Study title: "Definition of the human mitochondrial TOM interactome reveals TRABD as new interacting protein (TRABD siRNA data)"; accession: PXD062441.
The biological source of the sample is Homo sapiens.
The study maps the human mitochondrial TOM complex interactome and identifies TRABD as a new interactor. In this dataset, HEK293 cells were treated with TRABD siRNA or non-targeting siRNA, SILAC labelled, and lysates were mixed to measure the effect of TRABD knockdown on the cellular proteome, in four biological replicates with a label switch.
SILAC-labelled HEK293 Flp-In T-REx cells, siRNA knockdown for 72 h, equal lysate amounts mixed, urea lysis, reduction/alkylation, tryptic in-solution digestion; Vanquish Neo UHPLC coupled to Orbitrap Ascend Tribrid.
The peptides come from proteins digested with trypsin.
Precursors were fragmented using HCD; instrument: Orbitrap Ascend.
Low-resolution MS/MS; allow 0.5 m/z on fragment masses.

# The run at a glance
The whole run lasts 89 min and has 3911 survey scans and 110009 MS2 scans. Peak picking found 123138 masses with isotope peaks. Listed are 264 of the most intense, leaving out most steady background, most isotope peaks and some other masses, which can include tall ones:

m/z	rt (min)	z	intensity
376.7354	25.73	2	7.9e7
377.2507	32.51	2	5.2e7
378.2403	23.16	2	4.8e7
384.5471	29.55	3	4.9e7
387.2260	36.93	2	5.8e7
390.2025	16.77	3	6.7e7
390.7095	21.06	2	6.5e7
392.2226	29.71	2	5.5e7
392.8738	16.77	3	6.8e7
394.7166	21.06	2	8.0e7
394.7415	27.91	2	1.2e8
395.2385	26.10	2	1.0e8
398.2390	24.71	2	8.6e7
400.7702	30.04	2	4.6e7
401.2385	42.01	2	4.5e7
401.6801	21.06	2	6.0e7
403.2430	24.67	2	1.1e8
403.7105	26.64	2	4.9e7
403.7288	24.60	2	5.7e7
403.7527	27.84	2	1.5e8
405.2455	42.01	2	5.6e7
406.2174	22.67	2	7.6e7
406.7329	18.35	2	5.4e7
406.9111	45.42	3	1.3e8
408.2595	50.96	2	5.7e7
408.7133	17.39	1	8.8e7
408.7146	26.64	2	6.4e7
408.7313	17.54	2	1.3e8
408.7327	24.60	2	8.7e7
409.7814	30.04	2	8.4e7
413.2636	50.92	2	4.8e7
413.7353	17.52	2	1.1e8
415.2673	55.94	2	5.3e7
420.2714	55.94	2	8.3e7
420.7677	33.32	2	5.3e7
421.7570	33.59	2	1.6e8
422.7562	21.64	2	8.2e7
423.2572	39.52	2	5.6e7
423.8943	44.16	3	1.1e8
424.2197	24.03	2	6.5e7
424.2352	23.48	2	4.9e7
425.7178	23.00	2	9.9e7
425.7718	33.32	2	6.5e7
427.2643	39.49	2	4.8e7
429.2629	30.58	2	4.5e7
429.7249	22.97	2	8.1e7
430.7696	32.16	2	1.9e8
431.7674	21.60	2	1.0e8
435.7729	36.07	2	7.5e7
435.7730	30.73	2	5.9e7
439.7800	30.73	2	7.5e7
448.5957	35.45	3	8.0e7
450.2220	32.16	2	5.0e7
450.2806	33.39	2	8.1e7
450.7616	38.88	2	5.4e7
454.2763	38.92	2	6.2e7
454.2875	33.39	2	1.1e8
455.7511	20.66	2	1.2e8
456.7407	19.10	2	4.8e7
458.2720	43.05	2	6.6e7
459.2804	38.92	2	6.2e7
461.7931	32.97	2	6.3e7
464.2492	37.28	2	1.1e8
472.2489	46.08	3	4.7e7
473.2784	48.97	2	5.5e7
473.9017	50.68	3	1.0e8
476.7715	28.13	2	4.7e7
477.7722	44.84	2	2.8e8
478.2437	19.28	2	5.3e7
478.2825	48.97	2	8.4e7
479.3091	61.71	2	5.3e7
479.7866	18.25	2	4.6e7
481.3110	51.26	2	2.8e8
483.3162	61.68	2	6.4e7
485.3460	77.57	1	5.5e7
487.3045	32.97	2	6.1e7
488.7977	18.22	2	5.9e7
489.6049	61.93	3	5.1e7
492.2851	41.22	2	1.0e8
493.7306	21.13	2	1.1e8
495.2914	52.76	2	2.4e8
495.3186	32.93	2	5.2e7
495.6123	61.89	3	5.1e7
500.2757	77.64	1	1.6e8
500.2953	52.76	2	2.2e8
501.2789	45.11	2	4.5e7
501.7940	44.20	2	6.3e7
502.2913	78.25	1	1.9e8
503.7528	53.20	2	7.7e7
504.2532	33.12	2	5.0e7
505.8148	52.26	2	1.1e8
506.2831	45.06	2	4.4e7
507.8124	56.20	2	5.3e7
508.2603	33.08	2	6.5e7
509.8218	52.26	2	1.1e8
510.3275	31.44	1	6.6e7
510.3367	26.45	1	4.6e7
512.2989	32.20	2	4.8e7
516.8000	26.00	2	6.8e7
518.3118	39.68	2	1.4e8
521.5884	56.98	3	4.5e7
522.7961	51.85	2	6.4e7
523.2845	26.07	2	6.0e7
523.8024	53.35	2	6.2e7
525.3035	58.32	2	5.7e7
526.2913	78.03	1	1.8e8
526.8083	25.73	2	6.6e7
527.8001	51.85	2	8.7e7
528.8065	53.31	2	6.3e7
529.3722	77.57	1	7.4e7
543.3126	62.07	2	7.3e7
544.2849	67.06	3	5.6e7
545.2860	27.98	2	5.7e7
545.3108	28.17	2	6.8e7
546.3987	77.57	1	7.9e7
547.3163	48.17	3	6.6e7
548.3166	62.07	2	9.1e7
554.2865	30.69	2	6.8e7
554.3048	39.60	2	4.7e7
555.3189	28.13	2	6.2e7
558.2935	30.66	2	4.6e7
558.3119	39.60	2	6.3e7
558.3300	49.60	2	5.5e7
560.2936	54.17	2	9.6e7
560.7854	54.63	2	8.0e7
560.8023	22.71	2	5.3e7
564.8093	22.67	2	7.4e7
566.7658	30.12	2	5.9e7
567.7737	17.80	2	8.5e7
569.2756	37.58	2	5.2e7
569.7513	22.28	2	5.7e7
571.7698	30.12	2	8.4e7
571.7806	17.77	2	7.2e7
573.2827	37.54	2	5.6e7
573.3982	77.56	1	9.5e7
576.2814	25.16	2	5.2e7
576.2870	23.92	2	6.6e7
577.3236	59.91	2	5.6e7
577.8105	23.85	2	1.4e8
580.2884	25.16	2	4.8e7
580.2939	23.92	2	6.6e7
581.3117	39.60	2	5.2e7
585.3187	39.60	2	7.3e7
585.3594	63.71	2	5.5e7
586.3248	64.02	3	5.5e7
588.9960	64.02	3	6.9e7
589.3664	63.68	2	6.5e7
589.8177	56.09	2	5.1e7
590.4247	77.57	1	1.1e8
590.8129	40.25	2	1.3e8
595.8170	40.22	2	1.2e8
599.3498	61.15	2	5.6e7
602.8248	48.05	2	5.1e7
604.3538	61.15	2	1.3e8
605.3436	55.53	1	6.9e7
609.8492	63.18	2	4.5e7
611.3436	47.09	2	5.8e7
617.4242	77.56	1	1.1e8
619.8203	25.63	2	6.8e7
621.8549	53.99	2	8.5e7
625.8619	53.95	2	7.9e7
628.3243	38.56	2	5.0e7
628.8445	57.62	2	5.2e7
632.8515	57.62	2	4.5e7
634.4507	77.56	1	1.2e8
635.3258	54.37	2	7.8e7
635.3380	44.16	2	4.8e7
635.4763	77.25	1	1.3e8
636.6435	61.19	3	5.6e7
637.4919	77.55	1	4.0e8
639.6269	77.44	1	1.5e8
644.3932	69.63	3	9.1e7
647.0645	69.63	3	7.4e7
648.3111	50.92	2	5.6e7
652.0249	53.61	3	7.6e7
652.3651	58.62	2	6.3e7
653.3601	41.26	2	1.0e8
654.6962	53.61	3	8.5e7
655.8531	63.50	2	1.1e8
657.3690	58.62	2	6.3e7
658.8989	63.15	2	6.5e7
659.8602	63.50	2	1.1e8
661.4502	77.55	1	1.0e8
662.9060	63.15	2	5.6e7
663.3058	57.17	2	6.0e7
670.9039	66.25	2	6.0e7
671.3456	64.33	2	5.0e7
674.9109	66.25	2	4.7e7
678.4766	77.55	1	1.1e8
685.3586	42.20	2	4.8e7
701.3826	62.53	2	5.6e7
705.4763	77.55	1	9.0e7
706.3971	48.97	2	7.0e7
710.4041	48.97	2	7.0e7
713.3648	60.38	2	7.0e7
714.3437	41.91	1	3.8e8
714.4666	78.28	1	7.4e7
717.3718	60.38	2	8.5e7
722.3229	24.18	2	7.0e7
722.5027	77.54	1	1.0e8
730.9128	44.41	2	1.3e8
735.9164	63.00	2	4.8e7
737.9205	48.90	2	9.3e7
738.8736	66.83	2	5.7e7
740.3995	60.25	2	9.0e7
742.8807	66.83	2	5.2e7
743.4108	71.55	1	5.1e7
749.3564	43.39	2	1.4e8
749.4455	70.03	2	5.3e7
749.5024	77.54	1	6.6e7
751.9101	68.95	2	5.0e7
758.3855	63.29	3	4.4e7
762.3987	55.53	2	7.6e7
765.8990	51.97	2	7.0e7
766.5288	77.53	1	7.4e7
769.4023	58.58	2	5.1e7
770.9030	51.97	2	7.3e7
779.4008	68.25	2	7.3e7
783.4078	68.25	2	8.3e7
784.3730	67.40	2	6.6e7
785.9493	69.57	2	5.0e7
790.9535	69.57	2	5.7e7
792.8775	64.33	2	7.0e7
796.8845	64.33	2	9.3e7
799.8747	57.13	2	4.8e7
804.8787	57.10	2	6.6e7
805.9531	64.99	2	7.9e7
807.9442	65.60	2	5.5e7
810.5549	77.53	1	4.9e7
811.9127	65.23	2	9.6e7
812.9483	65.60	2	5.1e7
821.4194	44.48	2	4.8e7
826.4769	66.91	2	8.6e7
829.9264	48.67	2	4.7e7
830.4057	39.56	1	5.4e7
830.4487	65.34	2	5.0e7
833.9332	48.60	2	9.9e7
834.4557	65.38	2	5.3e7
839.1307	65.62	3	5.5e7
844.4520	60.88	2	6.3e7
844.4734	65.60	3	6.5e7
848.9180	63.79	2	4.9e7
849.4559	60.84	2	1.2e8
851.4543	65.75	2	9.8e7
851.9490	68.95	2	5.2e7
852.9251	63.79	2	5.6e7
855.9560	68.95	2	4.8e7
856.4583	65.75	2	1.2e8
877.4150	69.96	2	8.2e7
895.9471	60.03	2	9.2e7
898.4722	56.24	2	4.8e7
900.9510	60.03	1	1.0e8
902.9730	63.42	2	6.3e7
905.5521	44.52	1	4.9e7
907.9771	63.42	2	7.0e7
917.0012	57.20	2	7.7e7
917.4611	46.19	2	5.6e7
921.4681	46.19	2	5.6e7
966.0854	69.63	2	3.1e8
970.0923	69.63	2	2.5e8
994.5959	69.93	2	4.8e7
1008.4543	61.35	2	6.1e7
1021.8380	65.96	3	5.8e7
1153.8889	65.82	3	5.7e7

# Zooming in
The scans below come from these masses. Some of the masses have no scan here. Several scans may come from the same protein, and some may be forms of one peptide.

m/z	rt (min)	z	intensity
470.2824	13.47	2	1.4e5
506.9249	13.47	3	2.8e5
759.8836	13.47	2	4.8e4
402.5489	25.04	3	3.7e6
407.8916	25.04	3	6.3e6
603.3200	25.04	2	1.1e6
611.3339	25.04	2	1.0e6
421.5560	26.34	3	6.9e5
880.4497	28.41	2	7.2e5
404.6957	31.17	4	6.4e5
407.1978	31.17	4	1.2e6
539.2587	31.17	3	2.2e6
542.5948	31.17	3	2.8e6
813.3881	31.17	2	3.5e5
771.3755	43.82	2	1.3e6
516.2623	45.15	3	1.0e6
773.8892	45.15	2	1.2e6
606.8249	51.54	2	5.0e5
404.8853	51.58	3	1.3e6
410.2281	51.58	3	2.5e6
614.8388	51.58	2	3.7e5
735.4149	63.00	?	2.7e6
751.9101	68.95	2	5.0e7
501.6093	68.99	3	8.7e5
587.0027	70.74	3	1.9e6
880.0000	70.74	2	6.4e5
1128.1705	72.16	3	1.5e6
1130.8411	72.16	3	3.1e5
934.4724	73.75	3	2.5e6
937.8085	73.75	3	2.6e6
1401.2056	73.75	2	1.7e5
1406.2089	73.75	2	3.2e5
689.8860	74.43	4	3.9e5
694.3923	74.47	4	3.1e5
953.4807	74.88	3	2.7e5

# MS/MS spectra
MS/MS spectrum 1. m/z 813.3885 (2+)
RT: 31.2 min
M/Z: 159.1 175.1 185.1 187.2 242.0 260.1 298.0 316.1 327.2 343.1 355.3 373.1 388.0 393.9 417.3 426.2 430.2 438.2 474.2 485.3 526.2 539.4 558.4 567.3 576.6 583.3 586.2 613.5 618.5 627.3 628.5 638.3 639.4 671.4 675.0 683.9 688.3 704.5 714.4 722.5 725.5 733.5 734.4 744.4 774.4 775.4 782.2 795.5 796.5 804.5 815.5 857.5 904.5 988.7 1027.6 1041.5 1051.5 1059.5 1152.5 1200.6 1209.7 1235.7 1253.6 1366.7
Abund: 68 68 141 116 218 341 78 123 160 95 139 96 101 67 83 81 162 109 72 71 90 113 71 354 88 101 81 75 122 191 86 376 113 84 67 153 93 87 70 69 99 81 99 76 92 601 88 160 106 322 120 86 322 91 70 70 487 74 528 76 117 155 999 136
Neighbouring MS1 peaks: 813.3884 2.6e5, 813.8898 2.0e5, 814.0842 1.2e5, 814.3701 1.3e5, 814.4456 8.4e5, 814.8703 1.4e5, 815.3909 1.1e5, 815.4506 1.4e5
First choice: TGTITTFEHAHNMR[Label:13C(6)15N(4)]
Match probability: 0.99
Could also be: none
Peak identities: 159.1 -> b2 | 185.1 -> y1 | 242.0 -> b3-18 | 260.1 -> b3 | 298.0 -> y2-18 | 316.1 -> y2 | 355.3 -> b4-18 | 373.1 -> b4 | 430.2 -> y3 | 474.2 -> b5 | 526.2 -> y8^2+ | 567.3 -> y4 | 618.5 -> y10-18^2+ | 627.3 -> y10^2+ | 638.3 -> y5 | 639.4 -> y5 iso1 | 675.0 -> y11-18^2+ | 683.9 -> y11^2+ | 722.5 -> b7 | 725.5 -> y12-18^2+ | 734.4 -> y12^2+ | 775.4 -> y6 | 804.5 -> prec-18^2+ | 904.5 -> y7 | 1041.5 -> b10-18 | 1051.5 -> y8 | 1059.5 -> b10 | 1152.5 -> y9 | 1235.7 -> y10-18 | 1253.6 -> y10 | 1366.7 -> y11

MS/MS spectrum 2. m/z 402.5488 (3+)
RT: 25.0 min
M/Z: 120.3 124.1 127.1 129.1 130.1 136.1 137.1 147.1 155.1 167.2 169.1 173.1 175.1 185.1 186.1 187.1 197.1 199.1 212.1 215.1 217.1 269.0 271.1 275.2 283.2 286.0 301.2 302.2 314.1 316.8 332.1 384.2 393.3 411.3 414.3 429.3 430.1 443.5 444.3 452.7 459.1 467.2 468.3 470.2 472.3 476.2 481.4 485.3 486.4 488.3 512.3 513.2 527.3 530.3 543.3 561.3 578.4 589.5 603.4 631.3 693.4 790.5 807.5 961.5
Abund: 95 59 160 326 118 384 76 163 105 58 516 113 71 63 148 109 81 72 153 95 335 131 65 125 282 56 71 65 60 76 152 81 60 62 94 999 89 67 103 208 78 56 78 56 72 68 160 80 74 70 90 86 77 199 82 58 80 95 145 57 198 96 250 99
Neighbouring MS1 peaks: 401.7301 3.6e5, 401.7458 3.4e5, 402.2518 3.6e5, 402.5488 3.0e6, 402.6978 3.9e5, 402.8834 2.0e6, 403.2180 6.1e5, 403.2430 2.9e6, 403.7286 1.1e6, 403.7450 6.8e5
First choice: IMGPNYTPGKK
Match probability: 0.99
Could also be: none
Peak identities: 129.1 -> y1-18 | 136.1 -> Y immonium | 147.1 -> y1 | 215.1 -> y4^2+ | 217.1 -> a2 | 275.2 -> y2 | 332.1 -> y3 | 411.3 -> y4-18 | 429.3 -> y4 | 430.1 -> y4 iso1 | 452.7 -> y8^2+ | 472.3 -> y9-18^2+ | 481.4 -> y9^2+ | 512.3 -> y5-18 | 530.3 -> y5 | 693.4 -> y6 | 807.5 -> y7 | 961.5 -> y9

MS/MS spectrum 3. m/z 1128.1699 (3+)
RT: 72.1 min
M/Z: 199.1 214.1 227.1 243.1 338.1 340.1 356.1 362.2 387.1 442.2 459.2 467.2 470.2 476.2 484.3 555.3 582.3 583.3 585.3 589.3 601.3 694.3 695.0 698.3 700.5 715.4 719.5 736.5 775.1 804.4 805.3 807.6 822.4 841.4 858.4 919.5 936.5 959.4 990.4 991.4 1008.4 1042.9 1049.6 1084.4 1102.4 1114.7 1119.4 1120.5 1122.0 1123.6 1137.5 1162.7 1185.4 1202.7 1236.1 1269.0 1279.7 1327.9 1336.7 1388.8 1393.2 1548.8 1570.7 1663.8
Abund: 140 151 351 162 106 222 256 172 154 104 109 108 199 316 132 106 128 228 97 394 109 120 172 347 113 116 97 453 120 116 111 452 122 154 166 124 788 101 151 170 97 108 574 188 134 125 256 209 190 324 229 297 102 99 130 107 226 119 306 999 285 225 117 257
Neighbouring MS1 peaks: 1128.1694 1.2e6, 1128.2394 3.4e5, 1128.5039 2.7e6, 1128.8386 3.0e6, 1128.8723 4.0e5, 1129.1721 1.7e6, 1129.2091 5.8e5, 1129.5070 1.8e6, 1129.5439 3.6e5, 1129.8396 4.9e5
First choice: GFTDADNTWEPEENLDC[Carbamidomethyl]PELIEAFLNSQK
Match probability: 0.99
Could also be: none
Peak identities: 362.2 -> y3 | 459.2 -> y4-17 | 476.2 -> y4 | 589.3 -> y5 | 695.0 -> y12^2+ | 719.5 -> y6-17 | 736.5 -> y6 | 775.1 -> y13^2+ | 807.6 -> y7 | 822.4 -> b8 | 919.5 -> y8-17 | 936.5 -> y8 | 990.4 -> b9-18 | 991.4 -> b9-17 | 1008.4 -> b9 | 1049.6 -> y9 | 1114.7 -> y19-18^2+ | 1119.4 -> b10-18 | 1120.5 -> b10-18 iso1 | 1123.6 -> y19^2+ | 1137.5 -> b10 | 1162.7 -> y10 | 1279.7 -> b22-18^2+ | 1388.8 -> y12 | 1548.8 -> y13 | 1663.8 -> y14

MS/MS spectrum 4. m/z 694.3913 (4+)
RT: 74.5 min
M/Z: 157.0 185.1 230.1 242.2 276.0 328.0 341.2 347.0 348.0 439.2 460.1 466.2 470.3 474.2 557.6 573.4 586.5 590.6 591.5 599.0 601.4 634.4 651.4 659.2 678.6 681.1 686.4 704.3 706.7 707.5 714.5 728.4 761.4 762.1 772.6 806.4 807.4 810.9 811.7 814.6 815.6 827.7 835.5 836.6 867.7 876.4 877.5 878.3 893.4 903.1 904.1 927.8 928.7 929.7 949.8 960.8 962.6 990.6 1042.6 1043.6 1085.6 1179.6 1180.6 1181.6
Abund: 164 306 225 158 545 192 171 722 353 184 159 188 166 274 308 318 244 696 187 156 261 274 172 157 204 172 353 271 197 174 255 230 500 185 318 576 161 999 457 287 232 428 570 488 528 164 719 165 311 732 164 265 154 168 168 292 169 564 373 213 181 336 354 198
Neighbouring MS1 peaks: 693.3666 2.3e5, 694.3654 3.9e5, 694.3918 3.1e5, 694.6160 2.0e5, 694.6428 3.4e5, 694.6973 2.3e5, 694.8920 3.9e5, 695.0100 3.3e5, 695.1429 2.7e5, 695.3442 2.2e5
First choice: R[Label:13C(6)15N(4)]WLPAGDALLQMITIHLPSPVTAQK[Label:13C(6)15N(2)]
Match probability: 0.99
Could also be: none
Peak identities: 439.2 -> b8^2+ | 466.2 -> b3 | 634.4 -> b5 | 651.4 -> y6 | 772.6 -> y14^2+ | 806.4 -> b7 | 807.4 -> b7 iso1 | 835.5 -> y8 | 877.5 -> b8 | 878.3 -> b8 iso1 | 893.4 -> y16^2+ | 949.8 -> y17^2+ | 990.6 -> b9 | 1042.6 -> y19^2+ | 1085.6 -> y10

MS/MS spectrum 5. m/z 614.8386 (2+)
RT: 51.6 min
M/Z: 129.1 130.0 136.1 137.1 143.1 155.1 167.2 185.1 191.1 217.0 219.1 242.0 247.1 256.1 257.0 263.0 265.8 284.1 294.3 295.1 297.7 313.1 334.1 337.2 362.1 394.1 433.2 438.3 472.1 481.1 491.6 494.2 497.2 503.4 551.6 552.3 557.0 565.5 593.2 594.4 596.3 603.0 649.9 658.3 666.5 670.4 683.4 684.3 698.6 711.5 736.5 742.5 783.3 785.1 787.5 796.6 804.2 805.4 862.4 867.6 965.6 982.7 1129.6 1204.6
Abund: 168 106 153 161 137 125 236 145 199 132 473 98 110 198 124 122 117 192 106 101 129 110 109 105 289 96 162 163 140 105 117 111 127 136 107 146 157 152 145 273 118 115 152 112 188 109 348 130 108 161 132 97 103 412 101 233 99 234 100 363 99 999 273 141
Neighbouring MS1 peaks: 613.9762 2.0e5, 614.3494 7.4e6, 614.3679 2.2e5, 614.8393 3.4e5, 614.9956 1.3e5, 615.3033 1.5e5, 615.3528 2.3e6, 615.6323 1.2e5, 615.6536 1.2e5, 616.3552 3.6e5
First choice: VFDAIMNFK[Label:13C(6)15N(2)]K[Label:13C(6)15N(2)]
Match probability: 0.99
Could also be: none
Peak identities: 137.1 -> y1-18 | 155.1 -> y1 | 219.1 -> a2 | 247.1 -> b2 | 362.1 -> b3 | 433.2 -> b4 | 438.3 -> y3 | 552.3 -> y4 | 565.5 -> y9^2+ | 683.4 -> y5 | 684.3 -> y5 iso1 | 867.6 -> y7 | 982.7 -> y8 | 1129.6 -> y9

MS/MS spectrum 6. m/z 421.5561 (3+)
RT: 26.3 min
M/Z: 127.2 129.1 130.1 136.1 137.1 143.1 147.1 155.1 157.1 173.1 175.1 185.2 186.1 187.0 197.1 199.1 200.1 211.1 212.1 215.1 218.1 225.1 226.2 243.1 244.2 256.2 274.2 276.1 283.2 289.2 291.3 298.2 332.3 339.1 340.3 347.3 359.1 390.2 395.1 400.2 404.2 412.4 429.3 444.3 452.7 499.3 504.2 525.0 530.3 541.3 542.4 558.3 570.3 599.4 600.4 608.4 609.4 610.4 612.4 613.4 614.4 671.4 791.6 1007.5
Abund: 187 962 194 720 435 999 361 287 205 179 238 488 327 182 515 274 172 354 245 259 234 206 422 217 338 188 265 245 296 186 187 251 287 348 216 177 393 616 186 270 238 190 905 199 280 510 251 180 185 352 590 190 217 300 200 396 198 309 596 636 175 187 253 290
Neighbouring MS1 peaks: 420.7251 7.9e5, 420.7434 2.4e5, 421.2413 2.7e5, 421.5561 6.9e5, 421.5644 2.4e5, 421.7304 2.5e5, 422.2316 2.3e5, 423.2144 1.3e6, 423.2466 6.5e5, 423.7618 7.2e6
Relative to scan 2, the neutral mass is about 57.02 Da heavier. Recurring here: that scan's y1, y3, y4, y4^2+, y5 and y8^2+.
First choice: [Carbamidomethyl]-IMGPNYTPGKK
Match probability: 0.75
Could also be: other (0.25)
Peak identities: 129.1 -> y1-18 | 136.1 -> Y immonium | 143.1 -> a1 | 147.1 -> y1 | 215.1 -> y4^2+ | 274.2 -> a2 | 332.3 -> y3 | 347.3 -> y6^2+ | 359.1 -> b3 | 404.2 -> y7^2+ | 429.3 -> y4 | 452.7 -> y8^2+ | 530.3 -> y5 | 570.3 -> b5

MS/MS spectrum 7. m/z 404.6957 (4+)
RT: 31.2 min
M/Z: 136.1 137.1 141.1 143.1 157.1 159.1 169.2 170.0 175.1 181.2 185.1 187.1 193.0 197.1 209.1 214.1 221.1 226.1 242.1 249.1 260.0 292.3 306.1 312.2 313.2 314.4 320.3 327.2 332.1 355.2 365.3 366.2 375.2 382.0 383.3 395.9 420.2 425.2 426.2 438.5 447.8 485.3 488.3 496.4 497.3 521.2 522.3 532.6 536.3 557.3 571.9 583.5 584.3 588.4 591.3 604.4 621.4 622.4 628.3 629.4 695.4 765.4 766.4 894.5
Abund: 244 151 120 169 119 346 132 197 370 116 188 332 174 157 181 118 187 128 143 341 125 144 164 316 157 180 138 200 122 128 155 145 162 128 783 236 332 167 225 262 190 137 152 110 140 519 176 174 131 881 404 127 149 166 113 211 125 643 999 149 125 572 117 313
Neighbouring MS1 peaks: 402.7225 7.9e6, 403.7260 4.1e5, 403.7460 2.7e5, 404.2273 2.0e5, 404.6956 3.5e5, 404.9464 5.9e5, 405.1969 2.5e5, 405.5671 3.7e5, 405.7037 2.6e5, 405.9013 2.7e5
Against scan 1, the neutral mass is about 10.01 Da lighter. Recurring here: that scan's b2 and b3. Moved by the same mass: scan 1's y1 to 175.1, y2 to 306.1, y3 to 420.2, y4 to 557.3, y5 to 628.3.
First choice: TGTITTFEHAHNMR
Match probability: 0.99
Could also be: none
Peak identities: 141.1 -> b2-18 | 157.1 -> y1-18 | 159.1 -> b2 | 175.1 -> y1 | 260.0 -> b3 | 306.1 -> y2 | 355.2 -> b4-18 | 383.3 -> y6^2+ | 420.2 -> y3 | 426.2 -> b8^2+ | 447.8 -> y7^2+ | 521.2 -> y8^2+ | 557.3 -> y4 | 571.9 -> y9^2+ | 622.4 -> y10^2+ | 628.3 -> y5 | 629.4 -> y5 iso1 | 765.4 -> y6 | 766.4 -> y6 iso1 | 894.5 -> y7

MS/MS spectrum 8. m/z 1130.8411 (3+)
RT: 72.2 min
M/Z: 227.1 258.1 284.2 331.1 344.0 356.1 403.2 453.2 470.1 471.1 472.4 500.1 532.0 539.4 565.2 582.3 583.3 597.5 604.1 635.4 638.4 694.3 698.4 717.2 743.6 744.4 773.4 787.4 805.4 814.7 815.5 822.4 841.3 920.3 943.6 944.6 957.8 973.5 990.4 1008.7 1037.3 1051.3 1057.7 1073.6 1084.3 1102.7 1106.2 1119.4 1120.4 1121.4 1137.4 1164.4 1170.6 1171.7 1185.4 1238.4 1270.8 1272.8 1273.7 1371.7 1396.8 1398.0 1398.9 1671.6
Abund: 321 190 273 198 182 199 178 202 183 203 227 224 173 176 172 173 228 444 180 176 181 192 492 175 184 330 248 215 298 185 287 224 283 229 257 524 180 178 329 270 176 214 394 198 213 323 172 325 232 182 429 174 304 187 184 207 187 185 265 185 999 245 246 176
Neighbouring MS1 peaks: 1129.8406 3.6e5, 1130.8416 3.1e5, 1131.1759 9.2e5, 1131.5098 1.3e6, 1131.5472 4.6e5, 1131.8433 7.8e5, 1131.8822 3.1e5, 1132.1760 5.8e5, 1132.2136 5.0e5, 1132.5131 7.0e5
Relative to scan 3, the neutral mass is about 8.01 Da heavier. The peaks in common include that scan's b8 and b10. Moved by the same mass: that scan's y5 to 597.5, y6 to 744.4, y7 to 815.5, y8 to 944.6, y9 to 1057.7.
First choice: GFTDADNTWEPEENLDC[Carbamidomethyl]PELIEAFLNSQK[Label:13C(6)15N(2)]
Match probability: 0.90
Could also be: none
Peak identities: 403.2 -> b4-18 | 597.5 -> y5 | 744.4 -> y6 | 805.4 -> b8-17 | 815.5 -> y7 | 822.4 -> b8 | 944.6 -> y8 | 990.4 -> b9-18 | 1057.7 -> y9 | 1137.4 -> b10 | 1170.6 -> y10 | 1171.7 -> y10 iso1 | 1396.8 -> y12 | 1398.0 -> y12 iso1

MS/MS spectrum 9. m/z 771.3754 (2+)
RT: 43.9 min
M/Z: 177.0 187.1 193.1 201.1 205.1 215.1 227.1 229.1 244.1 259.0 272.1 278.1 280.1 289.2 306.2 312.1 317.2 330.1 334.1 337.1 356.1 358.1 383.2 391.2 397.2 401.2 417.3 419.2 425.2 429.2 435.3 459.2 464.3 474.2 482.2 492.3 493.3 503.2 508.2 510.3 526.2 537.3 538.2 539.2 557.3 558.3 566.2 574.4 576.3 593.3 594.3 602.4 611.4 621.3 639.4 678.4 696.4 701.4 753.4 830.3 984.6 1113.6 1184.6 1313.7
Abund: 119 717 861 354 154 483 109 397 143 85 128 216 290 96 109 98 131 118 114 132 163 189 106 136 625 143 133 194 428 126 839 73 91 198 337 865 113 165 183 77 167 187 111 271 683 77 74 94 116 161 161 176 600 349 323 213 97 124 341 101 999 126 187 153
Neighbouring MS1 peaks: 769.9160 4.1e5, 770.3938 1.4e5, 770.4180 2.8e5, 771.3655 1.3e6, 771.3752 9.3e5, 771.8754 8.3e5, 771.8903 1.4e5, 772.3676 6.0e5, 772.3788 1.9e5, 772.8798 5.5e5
First choice: VEEAEPEEFVVEK[Label:13C(6)15N(2)]
Match probability: 0.95
Could also be: none
Peak identities: 201.1 -> a2 | 229.1 -> b2 | 330.1 -> a3 | 358.1 -> b3 | 383.2 -> y3 | 401.2 -> a4 | 429.2 -> b4 | 464.3 -> y4-18 | 482.2 -> y4 | 557.3 -> y9^2+ | 984.6 -> y8 | 1113.6 -> y9 | 1184.6 -> y10 | 1313.7 -> y11

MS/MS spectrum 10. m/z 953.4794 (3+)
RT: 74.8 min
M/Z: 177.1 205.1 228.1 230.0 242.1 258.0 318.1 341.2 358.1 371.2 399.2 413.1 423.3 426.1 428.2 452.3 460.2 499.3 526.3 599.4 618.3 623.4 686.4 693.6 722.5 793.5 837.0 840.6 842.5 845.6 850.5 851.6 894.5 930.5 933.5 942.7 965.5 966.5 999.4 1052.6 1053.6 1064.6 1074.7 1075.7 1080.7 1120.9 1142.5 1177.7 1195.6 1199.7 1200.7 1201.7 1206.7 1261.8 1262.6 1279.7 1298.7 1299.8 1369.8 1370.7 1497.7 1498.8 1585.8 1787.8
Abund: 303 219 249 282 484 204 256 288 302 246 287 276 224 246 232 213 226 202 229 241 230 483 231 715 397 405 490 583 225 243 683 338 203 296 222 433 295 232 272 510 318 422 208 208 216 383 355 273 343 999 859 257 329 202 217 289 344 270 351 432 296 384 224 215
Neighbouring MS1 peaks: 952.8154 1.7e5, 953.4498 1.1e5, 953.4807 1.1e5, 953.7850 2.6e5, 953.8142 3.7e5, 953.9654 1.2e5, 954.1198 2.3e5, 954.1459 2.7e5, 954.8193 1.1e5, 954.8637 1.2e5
First choice: [Carbamidomethyl]-DGAGFLINLIDSPGHVDFSSEVTAALR
Match probability: 0.65
Could also be: other (0.35)
Peak identities: 230.0 -> b2 | 341.2 -> y3-18 | 358.1 -> b4 | 423.3 -> b8^2+ | 618.3 -> b6 | 793.5 -> y15^2+ | 837.0 -> y16^2+ | 845.6 -> b8 | 894.5 -> y17^2+ | 930.5 -> a9 | 933.5 -> y9 | 1064.6 -> y20^2+ | 1080.7 -> y10 | 1120.9 -> y21^2+ | 1177.7 -> y22^2+ | 1195.6 -> y11 | 1279.7 -> y24^2+ | 1370.7 -> b13 | 1585.8 -> y15 | 1787.8 -> y17

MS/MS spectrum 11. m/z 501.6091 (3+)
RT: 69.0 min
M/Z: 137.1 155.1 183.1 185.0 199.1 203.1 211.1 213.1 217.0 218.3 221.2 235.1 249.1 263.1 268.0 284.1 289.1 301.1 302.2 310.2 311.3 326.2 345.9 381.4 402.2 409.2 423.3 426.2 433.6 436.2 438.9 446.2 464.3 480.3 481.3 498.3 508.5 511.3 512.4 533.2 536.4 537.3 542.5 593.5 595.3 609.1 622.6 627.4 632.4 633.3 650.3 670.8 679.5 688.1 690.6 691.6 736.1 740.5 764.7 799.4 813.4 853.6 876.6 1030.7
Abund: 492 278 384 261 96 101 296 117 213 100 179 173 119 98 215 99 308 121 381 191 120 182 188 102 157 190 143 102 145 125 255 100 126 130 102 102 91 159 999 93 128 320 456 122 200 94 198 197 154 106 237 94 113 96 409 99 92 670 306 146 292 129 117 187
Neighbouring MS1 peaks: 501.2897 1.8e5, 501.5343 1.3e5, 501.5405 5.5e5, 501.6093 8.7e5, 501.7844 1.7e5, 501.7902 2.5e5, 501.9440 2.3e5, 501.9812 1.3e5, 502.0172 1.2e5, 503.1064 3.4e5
First choice: TFC[Carbamidomethyl]QLILDPIFK[Label:13C(6)15N(2)]
Match probability: 0.99
Could also be: none
Peak identities: 137.1 -> y1-18 | 155.1 -> y1 | 221.2 -> a2 | 249.1 -> b2 | 302.2 -> y2 | 409.2 -> b3 | 438.9 -> b7^2+ | 512.4 -> y4 | 537.3 -> b4 | 627.4 -> y5 | 650.3 -> b5 | 740.5 -> y6 | 853.6 -> y7 | 876.6 -> b7

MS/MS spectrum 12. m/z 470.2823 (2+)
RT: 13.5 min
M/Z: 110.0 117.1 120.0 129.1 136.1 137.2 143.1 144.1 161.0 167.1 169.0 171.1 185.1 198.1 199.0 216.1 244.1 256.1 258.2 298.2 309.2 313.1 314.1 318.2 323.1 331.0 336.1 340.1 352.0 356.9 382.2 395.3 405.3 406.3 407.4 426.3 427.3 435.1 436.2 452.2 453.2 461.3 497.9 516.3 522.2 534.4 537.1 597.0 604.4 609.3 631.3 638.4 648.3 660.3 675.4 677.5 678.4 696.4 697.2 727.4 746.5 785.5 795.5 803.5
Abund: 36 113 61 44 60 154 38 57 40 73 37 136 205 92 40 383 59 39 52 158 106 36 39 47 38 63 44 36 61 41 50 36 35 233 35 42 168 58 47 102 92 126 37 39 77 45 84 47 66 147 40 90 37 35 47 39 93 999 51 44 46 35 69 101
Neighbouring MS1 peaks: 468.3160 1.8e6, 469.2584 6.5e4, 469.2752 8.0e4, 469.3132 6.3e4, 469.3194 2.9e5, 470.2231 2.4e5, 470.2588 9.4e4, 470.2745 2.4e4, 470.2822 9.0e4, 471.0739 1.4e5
First choice: K[Label:13C(6)15N(2)]GAAPTPPGK[Label:13C(6)15N(2)]
Match probability: 0.90
Could also be: none
Peak identities: 137.2 -> y1-18 | 309.2 -> y3 | 318.2 -> b4-18 | 336.1 -> b4 | 406.3 -> y4 | 407.4 -> y4 iso1 | 461.3 -> prec-18^2+ | 516.3 -> b6-18 | 534.4 -> b6 | 604.4 -> y6 | 631.3 -> b7 | 675.4 -> y7 | 746.5 -> y8 | 803.5 -> y9

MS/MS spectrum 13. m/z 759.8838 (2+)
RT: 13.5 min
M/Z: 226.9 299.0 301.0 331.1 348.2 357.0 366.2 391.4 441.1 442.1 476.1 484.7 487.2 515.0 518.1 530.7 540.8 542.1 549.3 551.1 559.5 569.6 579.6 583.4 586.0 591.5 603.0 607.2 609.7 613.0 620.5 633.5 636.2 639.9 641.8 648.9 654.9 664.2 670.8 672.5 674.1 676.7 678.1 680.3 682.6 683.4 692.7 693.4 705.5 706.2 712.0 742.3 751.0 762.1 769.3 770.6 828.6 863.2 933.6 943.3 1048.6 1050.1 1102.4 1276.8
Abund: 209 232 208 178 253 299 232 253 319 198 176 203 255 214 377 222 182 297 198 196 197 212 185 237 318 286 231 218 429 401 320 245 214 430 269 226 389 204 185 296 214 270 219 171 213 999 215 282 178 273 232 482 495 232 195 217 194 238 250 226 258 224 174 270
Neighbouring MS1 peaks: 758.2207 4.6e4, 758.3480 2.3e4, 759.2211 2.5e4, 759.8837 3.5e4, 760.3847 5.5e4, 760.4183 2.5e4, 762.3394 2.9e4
First choice: LENNDNK[Label:13C(6)15N(2)]PVTNSR[Label:13C(6)15N(4)]
Match probability: 0.98
Could also be: none
Peak identities: 357.0 -> b3 | 487.2 -> y4 | 586.0 -> b5 or y5 | 683.4 -> y6 | 751.0 -> prec-18^2+ | 933.6 -> y8 or b8 | 1048.6 -> y9 | 1276.8 -> y11

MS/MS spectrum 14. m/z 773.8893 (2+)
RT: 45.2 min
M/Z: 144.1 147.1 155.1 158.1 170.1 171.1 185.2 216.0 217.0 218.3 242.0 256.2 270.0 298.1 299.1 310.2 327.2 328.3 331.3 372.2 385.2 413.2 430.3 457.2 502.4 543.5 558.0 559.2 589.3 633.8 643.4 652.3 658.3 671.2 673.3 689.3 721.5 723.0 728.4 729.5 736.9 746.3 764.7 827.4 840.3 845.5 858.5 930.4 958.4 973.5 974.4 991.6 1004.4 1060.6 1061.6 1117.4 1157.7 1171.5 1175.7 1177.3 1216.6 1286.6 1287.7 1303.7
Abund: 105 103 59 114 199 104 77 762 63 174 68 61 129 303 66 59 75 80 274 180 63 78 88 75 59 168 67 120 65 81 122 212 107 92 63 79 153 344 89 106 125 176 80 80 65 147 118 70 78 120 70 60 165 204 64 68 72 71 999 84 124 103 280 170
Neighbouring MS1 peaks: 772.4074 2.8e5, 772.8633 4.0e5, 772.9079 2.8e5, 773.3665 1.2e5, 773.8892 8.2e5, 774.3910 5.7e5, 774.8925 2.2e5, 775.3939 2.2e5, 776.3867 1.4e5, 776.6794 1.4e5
First choice: [Carbamidomethyl]-WKDSDEADLVLAK
Match probability: 0.85
Could also be: other (0.15)
Peak identities: 147.1 -> y1 | 216.0 -> a1 | 218.3 -> y2 | 331.3 -> y3 | 372.2 -> b2 | 413.2 -> y4-17 | 430.3 -> y4 | 543.5 -> y5 | 559.2 -> b9^2+ | 652.3 -> y12^2+ | 658.3 -> y6 | 671.2 -> b5-18 | 689.3 -> b5 | 729.5 -> y7 | 858.5 -> y8 | 973.5 -> y9 | 974.4 -> y9 iso1 | 1004.4 -> b8 | 1060.6 -> y10 | 1061.6 -> y10 iso1 | 1117.4 -> b9 | 1157.7 -> y11-18 | 1175.7 -> y11 | 1216.6 -> b10 | 1303.7 -> y12

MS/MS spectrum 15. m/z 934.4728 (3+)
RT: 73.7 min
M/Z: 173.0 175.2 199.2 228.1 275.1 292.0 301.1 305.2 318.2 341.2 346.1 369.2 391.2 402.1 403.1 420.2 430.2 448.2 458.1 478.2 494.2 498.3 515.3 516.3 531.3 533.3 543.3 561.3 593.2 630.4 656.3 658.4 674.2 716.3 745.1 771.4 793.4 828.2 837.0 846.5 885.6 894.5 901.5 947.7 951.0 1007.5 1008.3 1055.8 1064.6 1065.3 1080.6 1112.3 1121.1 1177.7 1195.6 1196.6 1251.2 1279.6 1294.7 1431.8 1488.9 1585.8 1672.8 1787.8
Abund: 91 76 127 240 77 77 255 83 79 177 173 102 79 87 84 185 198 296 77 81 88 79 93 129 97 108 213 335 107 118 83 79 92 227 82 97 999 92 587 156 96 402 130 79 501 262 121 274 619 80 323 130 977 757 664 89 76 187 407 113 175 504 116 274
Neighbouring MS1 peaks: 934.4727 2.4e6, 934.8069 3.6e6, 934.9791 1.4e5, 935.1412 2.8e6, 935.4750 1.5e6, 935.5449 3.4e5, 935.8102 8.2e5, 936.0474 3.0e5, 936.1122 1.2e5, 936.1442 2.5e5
First choice: DGAGFLINLIDSPGHVDFSSEVTAALR
Match probability: 0.99
Could also be: none
Peak identities: 173.0 -> b2 | 175.2 -> y1 | 301.1 -> b4 | 341.2 -> y3-18 | 420.2 -> a5 | 430.2 -> y4 or b5-18 | 448.2 -> b5 | 478.2 -> y13^3+ | 531.3 -> y5 | 533.3 -> a6 | 543.3 -> b6-18 | 561.3 -> b6 | 630.4 -> y6 | 656.3 -> b7-18 | 716.3 -> y13^2+ | 745.1 -> y14^2+ | 771.4 -> b8-17 | 793.4 -> y15^2+ | 837.0 -> y16^2+ | 846.5 -> y8 | 885.6 -> y17-18^2+ | 894.5 -> y17^2+ | 901.5 -> b9 | 951.0 -> y18^2+ | 1007.5 -> y19^2+ | 1064.6 -> y20^2+ | 1080.6 -> y10 | 1112.3 -> y21-18^2+ | 1121.1 -> y21^2+ | 1177.7 -> y22^2+ | 1195.6 -> y11 | 1196.6 -> y11 iso1 | 1251.2 -> y23^2+ | 1279.6 -> y24^2+ | 1294.7 -> y12 | 1431.8 -> y13 | 1488.9 -> y14 | 1585.8 -> y15 | 1672.8 -> y16 | 1787.8 -> y17

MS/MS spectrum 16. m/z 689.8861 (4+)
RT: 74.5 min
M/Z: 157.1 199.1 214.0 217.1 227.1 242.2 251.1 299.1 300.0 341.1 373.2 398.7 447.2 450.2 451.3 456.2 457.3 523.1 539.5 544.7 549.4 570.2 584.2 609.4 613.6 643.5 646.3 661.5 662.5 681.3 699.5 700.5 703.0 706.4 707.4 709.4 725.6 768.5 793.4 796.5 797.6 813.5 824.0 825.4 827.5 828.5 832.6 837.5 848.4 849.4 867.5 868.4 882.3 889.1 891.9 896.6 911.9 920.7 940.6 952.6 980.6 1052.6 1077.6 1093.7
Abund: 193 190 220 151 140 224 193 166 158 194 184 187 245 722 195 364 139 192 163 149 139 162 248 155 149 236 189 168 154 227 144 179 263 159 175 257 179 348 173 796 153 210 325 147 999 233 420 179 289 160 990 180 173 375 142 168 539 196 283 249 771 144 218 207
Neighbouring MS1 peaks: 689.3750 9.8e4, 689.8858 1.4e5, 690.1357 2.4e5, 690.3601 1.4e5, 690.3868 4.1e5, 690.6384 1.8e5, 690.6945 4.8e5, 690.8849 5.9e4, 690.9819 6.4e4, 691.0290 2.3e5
First choice: RWLPAGDALLQMITIHLPSPVTAQK
Match probability: 0.99
Could also be: none
Peak identities: 398.7 -> b7^2+ | 447.2 -> y4 | 456.2 -> b3 | 457.3 -> b3 iso1 | 539.5 -> y10^2+ | 643.5 -> y6 | 681.3 -> b6 | 703.0 -> y13^2+ | 768.5 -> y14^2+ | 796.5 -> b7 | 797.6 -> b7 iso1 | 827.5 -> y8 | 828.5 -> y8 iso1 | 832.6 -> y15^2+ | 867.5 -> b8 | 868.4 -> b8 iso1 | 889.1 -> y16^2+ | 940.6 -> y9 | 952.6 -> a9 | 980.6 -> b9 | 1077.6 -> y10 | 1093.7 -> b10

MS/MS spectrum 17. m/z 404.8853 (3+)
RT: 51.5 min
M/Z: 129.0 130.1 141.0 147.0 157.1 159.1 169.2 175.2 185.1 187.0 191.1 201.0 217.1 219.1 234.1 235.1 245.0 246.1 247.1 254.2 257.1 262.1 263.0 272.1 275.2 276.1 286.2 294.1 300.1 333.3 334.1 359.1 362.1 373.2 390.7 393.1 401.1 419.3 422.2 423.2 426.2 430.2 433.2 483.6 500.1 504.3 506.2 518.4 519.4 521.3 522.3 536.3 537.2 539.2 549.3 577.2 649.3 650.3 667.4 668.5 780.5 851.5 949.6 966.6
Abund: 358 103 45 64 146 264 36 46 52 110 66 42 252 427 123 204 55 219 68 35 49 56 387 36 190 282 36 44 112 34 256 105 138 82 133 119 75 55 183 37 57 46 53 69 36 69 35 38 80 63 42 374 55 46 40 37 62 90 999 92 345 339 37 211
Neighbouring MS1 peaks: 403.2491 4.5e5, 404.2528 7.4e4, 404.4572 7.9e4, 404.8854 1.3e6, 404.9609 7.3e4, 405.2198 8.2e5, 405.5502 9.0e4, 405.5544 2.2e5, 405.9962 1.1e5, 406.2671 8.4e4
Relative to scan 5, this peptide measures about 16.03 Da lighter. Shared peaks include scan 5's b3 and b4. Moved by the same mass: that scan's y3 to 422.2, y4 to 536.3, y5 to 667.4, y7 to 851.5, y8 to 966.6.
First choice: VFDAIMNFKK
Match probability: 0.99
Could also be: none
Peak identities: 147.0 -> y1 | 219.1 -> a2 | 275.2 -> y2 | 334.1 -> a3 or y5^2+ | 362.1 -> b3 | 390.7 -> y6^2+ | 422.2 -> y3 | 423.2 -> y3 iso1 | 426.2 -> y7^2+ | 433.2 -> b4 | 519.4 -> y4-17 | 536.3 -> y4 | 537.2 -> y4 iso1 | 650.3 -> y5-17 | 667.4 -> y5 | 668.5 -> y5 iso1 | 780.5 -> y6 | 851.5 -> y7 | 966.6 -> y8

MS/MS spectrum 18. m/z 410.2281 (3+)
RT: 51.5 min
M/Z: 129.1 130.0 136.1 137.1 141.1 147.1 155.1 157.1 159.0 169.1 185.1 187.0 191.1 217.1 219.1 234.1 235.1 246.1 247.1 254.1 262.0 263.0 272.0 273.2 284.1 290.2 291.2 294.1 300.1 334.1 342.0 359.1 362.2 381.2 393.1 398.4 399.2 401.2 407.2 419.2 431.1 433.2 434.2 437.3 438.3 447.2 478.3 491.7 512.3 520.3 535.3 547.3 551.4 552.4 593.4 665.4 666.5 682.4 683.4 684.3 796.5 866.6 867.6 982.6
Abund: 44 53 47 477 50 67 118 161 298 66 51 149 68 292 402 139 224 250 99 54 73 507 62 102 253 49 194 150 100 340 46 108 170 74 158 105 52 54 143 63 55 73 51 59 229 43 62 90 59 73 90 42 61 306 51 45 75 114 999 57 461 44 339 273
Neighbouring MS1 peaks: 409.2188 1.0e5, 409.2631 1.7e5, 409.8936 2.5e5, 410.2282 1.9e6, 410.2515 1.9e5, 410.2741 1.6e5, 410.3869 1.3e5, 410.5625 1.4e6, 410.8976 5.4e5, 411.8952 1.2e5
Same neutral mass as scan 5, at another charge and at about the same time. The peaks in common include that scan's b3, b4, y1, y3, y4, y5, y7 and y8.
First choice: VFDAIMNFK[Label:13C(6)15N(2)]K[Label:13C(6)15N(2)]
Match probability: 0.99
Could also be: none
Peak identities: 137.1 -> y1-18 | 155.1 -> y1 | 217.1 -> b4^2+ | 219.1 -> a2 | 291.2 -> y2 | 334.1 -> a3 | 362.2 -> b3 | 433.2 -> b4 | 438.3 -> y3 | 491.7 -> y8^2+ | 535.3 -> y4-17 | 552.4 -> y4 | 683.4 -> y5 | 684.3 -> y5 iso1 | 796.5 -> y6 | 867.6 -> y7 | 982.6 -> y8

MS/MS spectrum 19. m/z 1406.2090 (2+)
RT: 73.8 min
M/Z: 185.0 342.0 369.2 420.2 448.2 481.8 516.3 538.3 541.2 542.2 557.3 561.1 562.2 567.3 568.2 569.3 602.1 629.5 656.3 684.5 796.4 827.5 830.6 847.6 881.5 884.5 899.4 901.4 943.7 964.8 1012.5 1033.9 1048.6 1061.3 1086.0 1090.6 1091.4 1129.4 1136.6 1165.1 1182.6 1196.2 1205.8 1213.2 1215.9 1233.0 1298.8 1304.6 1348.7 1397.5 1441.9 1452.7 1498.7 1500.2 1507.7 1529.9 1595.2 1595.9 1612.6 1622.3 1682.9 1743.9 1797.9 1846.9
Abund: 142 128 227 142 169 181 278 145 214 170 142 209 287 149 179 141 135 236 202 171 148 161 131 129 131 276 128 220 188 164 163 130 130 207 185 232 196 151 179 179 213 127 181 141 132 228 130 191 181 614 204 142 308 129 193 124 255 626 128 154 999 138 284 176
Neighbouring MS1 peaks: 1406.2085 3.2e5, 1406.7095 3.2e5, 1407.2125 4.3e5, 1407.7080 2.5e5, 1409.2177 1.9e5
Relative to scan 15, the neutral mass is about 10.01 Da heavier. The peaks in common include scan 15's b5, b6 and b9. Shifted by that mass: that scan's y1 to 185.0, y5 to 541.2, y10 to 1090.6, y11 to 1205.8, y12 to 1304.6.
First choice: DGAGFLINLIDSPGHVDFSSEVTAALR[Label:13C(6)15N(4)]
Match probability: 0.99
Could also be: none
Peak identities: 185.0 -> y1 | 369.2 -> y3 | 420.2 -> a5 | 448.2 -> b5 | 541.2 -> y5 | 561.1 -> b6 | 656.3 -> b7-18 | 884.5 -> b9-17 | 899.4 -> y17^2+ | 901.4 -> b9 | 943.7 -> y9 | 1012.5 -> y19^2+ | 1090.6 -> y10 | 1091.4 -> y10 iso1 | 1129.4 -> b11 | 1182.6 -> y22^2+ | 1205.8 -> y11 | 1304.6 -> y12 | 1348.7 -> y26^2+ | 1397.5 -> prec-18^2+ | 1441.9 -> y13 | 1498.7 -> y14 | 1507.7 -> b15 | 1595.9 -> y15 | 1682.9 -> y16 | 1797.9 -> y17

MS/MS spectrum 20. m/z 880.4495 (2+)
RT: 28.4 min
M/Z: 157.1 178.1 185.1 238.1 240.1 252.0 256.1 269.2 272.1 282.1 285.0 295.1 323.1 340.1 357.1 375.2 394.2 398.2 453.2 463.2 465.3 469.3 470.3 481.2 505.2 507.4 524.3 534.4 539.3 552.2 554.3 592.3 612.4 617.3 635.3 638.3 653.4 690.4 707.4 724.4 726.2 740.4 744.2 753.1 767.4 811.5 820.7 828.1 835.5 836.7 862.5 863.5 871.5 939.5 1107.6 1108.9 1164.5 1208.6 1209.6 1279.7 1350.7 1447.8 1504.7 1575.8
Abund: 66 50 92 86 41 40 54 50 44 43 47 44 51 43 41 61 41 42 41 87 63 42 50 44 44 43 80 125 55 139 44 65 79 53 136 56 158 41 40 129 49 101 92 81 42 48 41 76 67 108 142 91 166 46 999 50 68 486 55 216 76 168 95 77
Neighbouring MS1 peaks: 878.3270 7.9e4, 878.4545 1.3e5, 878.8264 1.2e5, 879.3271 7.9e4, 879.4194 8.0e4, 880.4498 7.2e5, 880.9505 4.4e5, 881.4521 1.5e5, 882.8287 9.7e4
First choice: SPAGPAATPAQAQAASTPR[Label:13C(6)15N(4)]
Match probability: 0.99
Could also be: none
Peak identities: 157.1 -> a2 | 185.1 -> y1 or b2 | 238.1 -> b3-18 | 256.1 -> b3 | 282.1 -> y2 | 295.1 -> b4-18 | 463.2 -> b6-18 | 470.3 -> y4 | 481.2 -> b6 | 524.3 -> a7 or y5-17 | 534.4 -> b7-18 | 552.2 -> b7 | 554.3 -> y11^2+ | 612.4 -> y6 | 635.3 -> b8-18 | 653.4 -> b8 | 724.4 -> y15^2+ | 740.4 -> y7 | 753.1 -> y16^2+ | 811.5 -> y8 | 871.5 -> prec-18^2+ | 939.5 -> y9 | 1107.6 -> y11 | 1208.6 -> y12 | 1209.6 -> y12 iso1 | 1279.7 -> y13 | 1350.7 -> y14 | 1447.8 -> y15 | 1504.7 -> y16

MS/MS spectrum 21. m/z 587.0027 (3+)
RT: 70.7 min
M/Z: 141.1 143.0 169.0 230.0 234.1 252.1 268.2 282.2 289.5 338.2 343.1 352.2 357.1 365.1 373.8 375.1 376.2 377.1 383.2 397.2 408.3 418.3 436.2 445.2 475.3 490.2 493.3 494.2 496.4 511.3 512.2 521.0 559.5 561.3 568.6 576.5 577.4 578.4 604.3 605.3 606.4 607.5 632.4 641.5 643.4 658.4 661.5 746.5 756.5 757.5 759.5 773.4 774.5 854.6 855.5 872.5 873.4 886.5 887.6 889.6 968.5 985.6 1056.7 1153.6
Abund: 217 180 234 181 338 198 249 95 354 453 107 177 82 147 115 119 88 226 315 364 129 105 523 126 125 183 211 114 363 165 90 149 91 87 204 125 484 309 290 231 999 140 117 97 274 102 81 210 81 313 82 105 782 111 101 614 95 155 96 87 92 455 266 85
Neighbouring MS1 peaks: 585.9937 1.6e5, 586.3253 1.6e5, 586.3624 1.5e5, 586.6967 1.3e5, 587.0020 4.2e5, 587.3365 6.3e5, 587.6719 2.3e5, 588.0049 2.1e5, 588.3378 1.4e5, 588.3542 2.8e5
First choice: GLK[Label:13C(6)15N(2)]EGIPALDNFLDK[Label:13C(6)15N(2)]L
Match probability: 0.99
Could also be: none
Peak identities: 143.0 -> a2 | 268.2 -> y2 | 352.2 -> b7^2+ | 383.2 -> y3 | 408.3 -> a4 | 418.3 -> b4-18 | 436.2 -> b4 | 475.3 -> b5-18 | 493.3 -> b5 or y8^2+ | 496.4 -> y4 | 577.4 -> y10^2+ | 606.4 -> b6 | 607.5 -> b6 iso1 | 632.4 -> b12^2+ | 643.4 -> y5 | 746.5 -> b14^2+ | 756.5 -> b8-18 | 757.5 -> y6 | 774.5 -> b8 | 872.5 -> y7 | 873.4 -> y7 iso1 | 968.5 -> y8-17 | 985.6 -> y8 | 1056.7 -> y9 | 1153.6 -> y10

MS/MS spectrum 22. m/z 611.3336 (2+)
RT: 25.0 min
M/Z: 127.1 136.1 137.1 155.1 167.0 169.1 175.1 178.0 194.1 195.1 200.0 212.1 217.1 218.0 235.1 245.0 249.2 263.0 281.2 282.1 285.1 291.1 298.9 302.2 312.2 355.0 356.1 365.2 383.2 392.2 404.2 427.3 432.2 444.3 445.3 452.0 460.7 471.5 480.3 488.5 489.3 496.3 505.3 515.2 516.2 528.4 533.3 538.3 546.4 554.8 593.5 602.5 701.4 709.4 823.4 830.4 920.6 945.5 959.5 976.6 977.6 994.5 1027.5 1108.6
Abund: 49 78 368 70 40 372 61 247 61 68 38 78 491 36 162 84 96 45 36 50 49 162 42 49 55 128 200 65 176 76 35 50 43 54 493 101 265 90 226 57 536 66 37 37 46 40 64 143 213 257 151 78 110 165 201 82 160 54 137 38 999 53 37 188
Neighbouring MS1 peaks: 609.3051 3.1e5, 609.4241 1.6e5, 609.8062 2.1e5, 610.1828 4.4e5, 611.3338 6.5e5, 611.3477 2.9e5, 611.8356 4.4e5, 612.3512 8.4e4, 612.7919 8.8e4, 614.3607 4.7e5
Relative to scan 2, this peptide measures about 16.03 Da heavier. Moved by the same mass: scan 2's y2 to 291.1, y4 to 445.3, y5 to 546.4, y6 to 709.4, y7 to 823.4.
First choice: IMGPNYTPGK[Label:13C(6)15N(2)]K[Label:13C(6)15N(2)]
Match probability: 0.99
Could also be: none
Peak identities: 136.1 -> Y immonium | 137.1 -> y1-18 | 155.1 -> y1 | 217.1 -> a2 | 245.0 -> b2 | 291.1 -> y2 | 302.2 -> b3 | 427.3 -> y4-18 | 445.3 -> y4 | 452.0 -> y8-18^2+ | 460.7 -> y8^2+ | 480.3 -> y9-18^2+ | 489.3 -> y9^2+ | 496.3 -> b5-17 | 528.4 -> y5-18 | 546.4 -> y5 | 554.8 -> y10^2+ | 602.5 -> prec-18^2+ | 709.4 -> y6 | 823.4 -> y7 | 920.6 -> y8 | 959.5 -> y9-18 | 977.6 -> y9 | 1108.6 -> y10

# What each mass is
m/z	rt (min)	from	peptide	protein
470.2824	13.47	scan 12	K[Label:13C(6)15N(2)]GAAPTPPGK[Label:13C(6)15N(2)]	TCOF1
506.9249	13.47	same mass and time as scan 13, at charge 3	LENNDNK[Label:13C(6)15N(2)]PVTNSR[Label:13C(6)15N(4)]	YTHDF3 (or a close relative)
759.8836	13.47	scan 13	LENNDNK[Label:13C(6)15N(2)]PVTNSR[Label:13C(6)15N(4)]	YTHDF3 (or a close relative)
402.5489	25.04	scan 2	IMGPNYTPGKK	EEF2
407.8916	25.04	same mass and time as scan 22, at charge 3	IMGPNYTPGK[Label:13C(6)15N(2)]K[Label:13C(6)15N(2)]	EEF2
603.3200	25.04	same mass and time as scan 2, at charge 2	IMGPNYTPGKK	EEF2
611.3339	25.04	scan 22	IMGPNYTPGK[Label:13C(6)15N(2)]K[Label:13C(6)15N(2)]	EEF2
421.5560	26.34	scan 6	[Carbamidomethyl]-IMGPNYTPGKK (uncertain)	EEF2, if the peptide is right
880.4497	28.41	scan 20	SPAGPAATPAQAQAASTPR[Label:13C(6)15N(4)]	TCOF1
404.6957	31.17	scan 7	TGTITTFEHAHNMR	EEF2
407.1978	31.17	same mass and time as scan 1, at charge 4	TGTITTFEHAHNMR[Label:13C(6)15N(4)]	EEF2
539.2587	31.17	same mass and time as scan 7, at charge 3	TGTITTFEHAHNMR	EEF2
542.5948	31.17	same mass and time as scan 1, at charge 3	TGTITTFEHAHNMR[Label:13C(6)15N(4)]	EEF2
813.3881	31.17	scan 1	TGTITTFEHAHNMR[Label:13C(6)15N(4)]	EEF2
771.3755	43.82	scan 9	VEEAEPEEFVVEK[Label:13C(6)15N(2)]	CBX3
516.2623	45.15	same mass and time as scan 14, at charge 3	[Carbamidomethyl]-WKDSDEADLVLAK	CBX3
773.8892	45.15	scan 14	[Carbamidomethyl]-WKDSDEADLVLAK	CBX3
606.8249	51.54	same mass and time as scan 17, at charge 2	VFDAIMNFKK	EEF2
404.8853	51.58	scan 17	VFDAIMNFKK	EEF2
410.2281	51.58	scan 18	VFDAIMNFK[Label:13C(6)15N(2)]K[Label:13C(6)15N(2)]	EEF2
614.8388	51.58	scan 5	VFDAIMNFK[Label:13C(6)15N(2)]K[Label:13C(6)15N(2)]	EEF2
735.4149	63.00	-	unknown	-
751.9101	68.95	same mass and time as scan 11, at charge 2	TFC[Carbamidomethyl]QLILDPIFK[Label:13C(6)15N(2)]	EEF2
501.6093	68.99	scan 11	TFC[Carbamidomethyl]QLILDPIFK[Label:13C(6)15N(2)]	EEF2
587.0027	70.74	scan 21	GLK[Label:13C(6)15N(2)]EGIPALDNFLDK[Label:13C(6)15N(2)]L	EEF2
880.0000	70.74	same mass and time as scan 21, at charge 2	GLK[Label:13C(6)15N(2)]EGIPALDNFLDK[Label:13C(6)15N(2)]L	EEF2
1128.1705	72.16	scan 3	GFTDADNTWEPEENLDC[Carbamidomethyl]PELIEAFLNSQK	CBX3
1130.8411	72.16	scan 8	GFTDADNTWEPEENLDC[Carbamidomethyl]PELIEAFLNSQK[Label:13C(6)15N(2)]	CBX3
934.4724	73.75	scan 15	DGAGFLINLIDSPGHVDFSSEVTAALR	EEF2
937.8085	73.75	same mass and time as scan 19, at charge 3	DGAGFLINLIDSPGHVDFSSEVTAALR[Label:13C(6)15N(4)]	EEF2
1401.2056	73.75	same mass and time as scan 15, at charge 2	DGAGFLINLIDSPGHVDFSSEVTAALR	EEF2
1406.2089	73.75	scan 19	DGAGFLINLIDSPGHVDFSSEVTAALR[Label:13C(6)15N(4)]	EEF2
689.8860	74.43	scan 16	RWLPAGDALLQMITIHLPSPVTAQK	EEF2
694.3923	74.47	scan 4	R[Label:13C(6)15N(4)]WLPAGDALLQMITIHLPSPVTAQK[Label:13C(6)15N(2)]	EEF2
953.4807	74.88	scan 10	[Carbamidomethyl]-DGAGFLINLIDSPGHVDFSSEVTAALR (uncertain)	EEF2, if the peptide is right

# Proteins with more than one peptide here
- Scans 1, 2, 4, 5, 7, 11, 15, 16, 17, 18, 19, 21 and 22: 7 peptides of Elongation factor 2 (EEF2, P13639). These scans cover residues 94-120, 288-309, 342-366, 429-439, 482-495 and 843-858 of its 858 residues. Scans 6 and 10 may belong here too.
- Scans 3, 8, 9 and 14: 3 peptides of Chromobox protein homolog 3 (CBX3, Q13185). These scans cover residues 22-34, 53-81 and 142-154 of its 183 residues.
- Scans 12 and 20: 2 peptides of Treacle protein (TCOF1, Q13428). These scans cover residues 909-918 and 967-985 of its 1488 residues.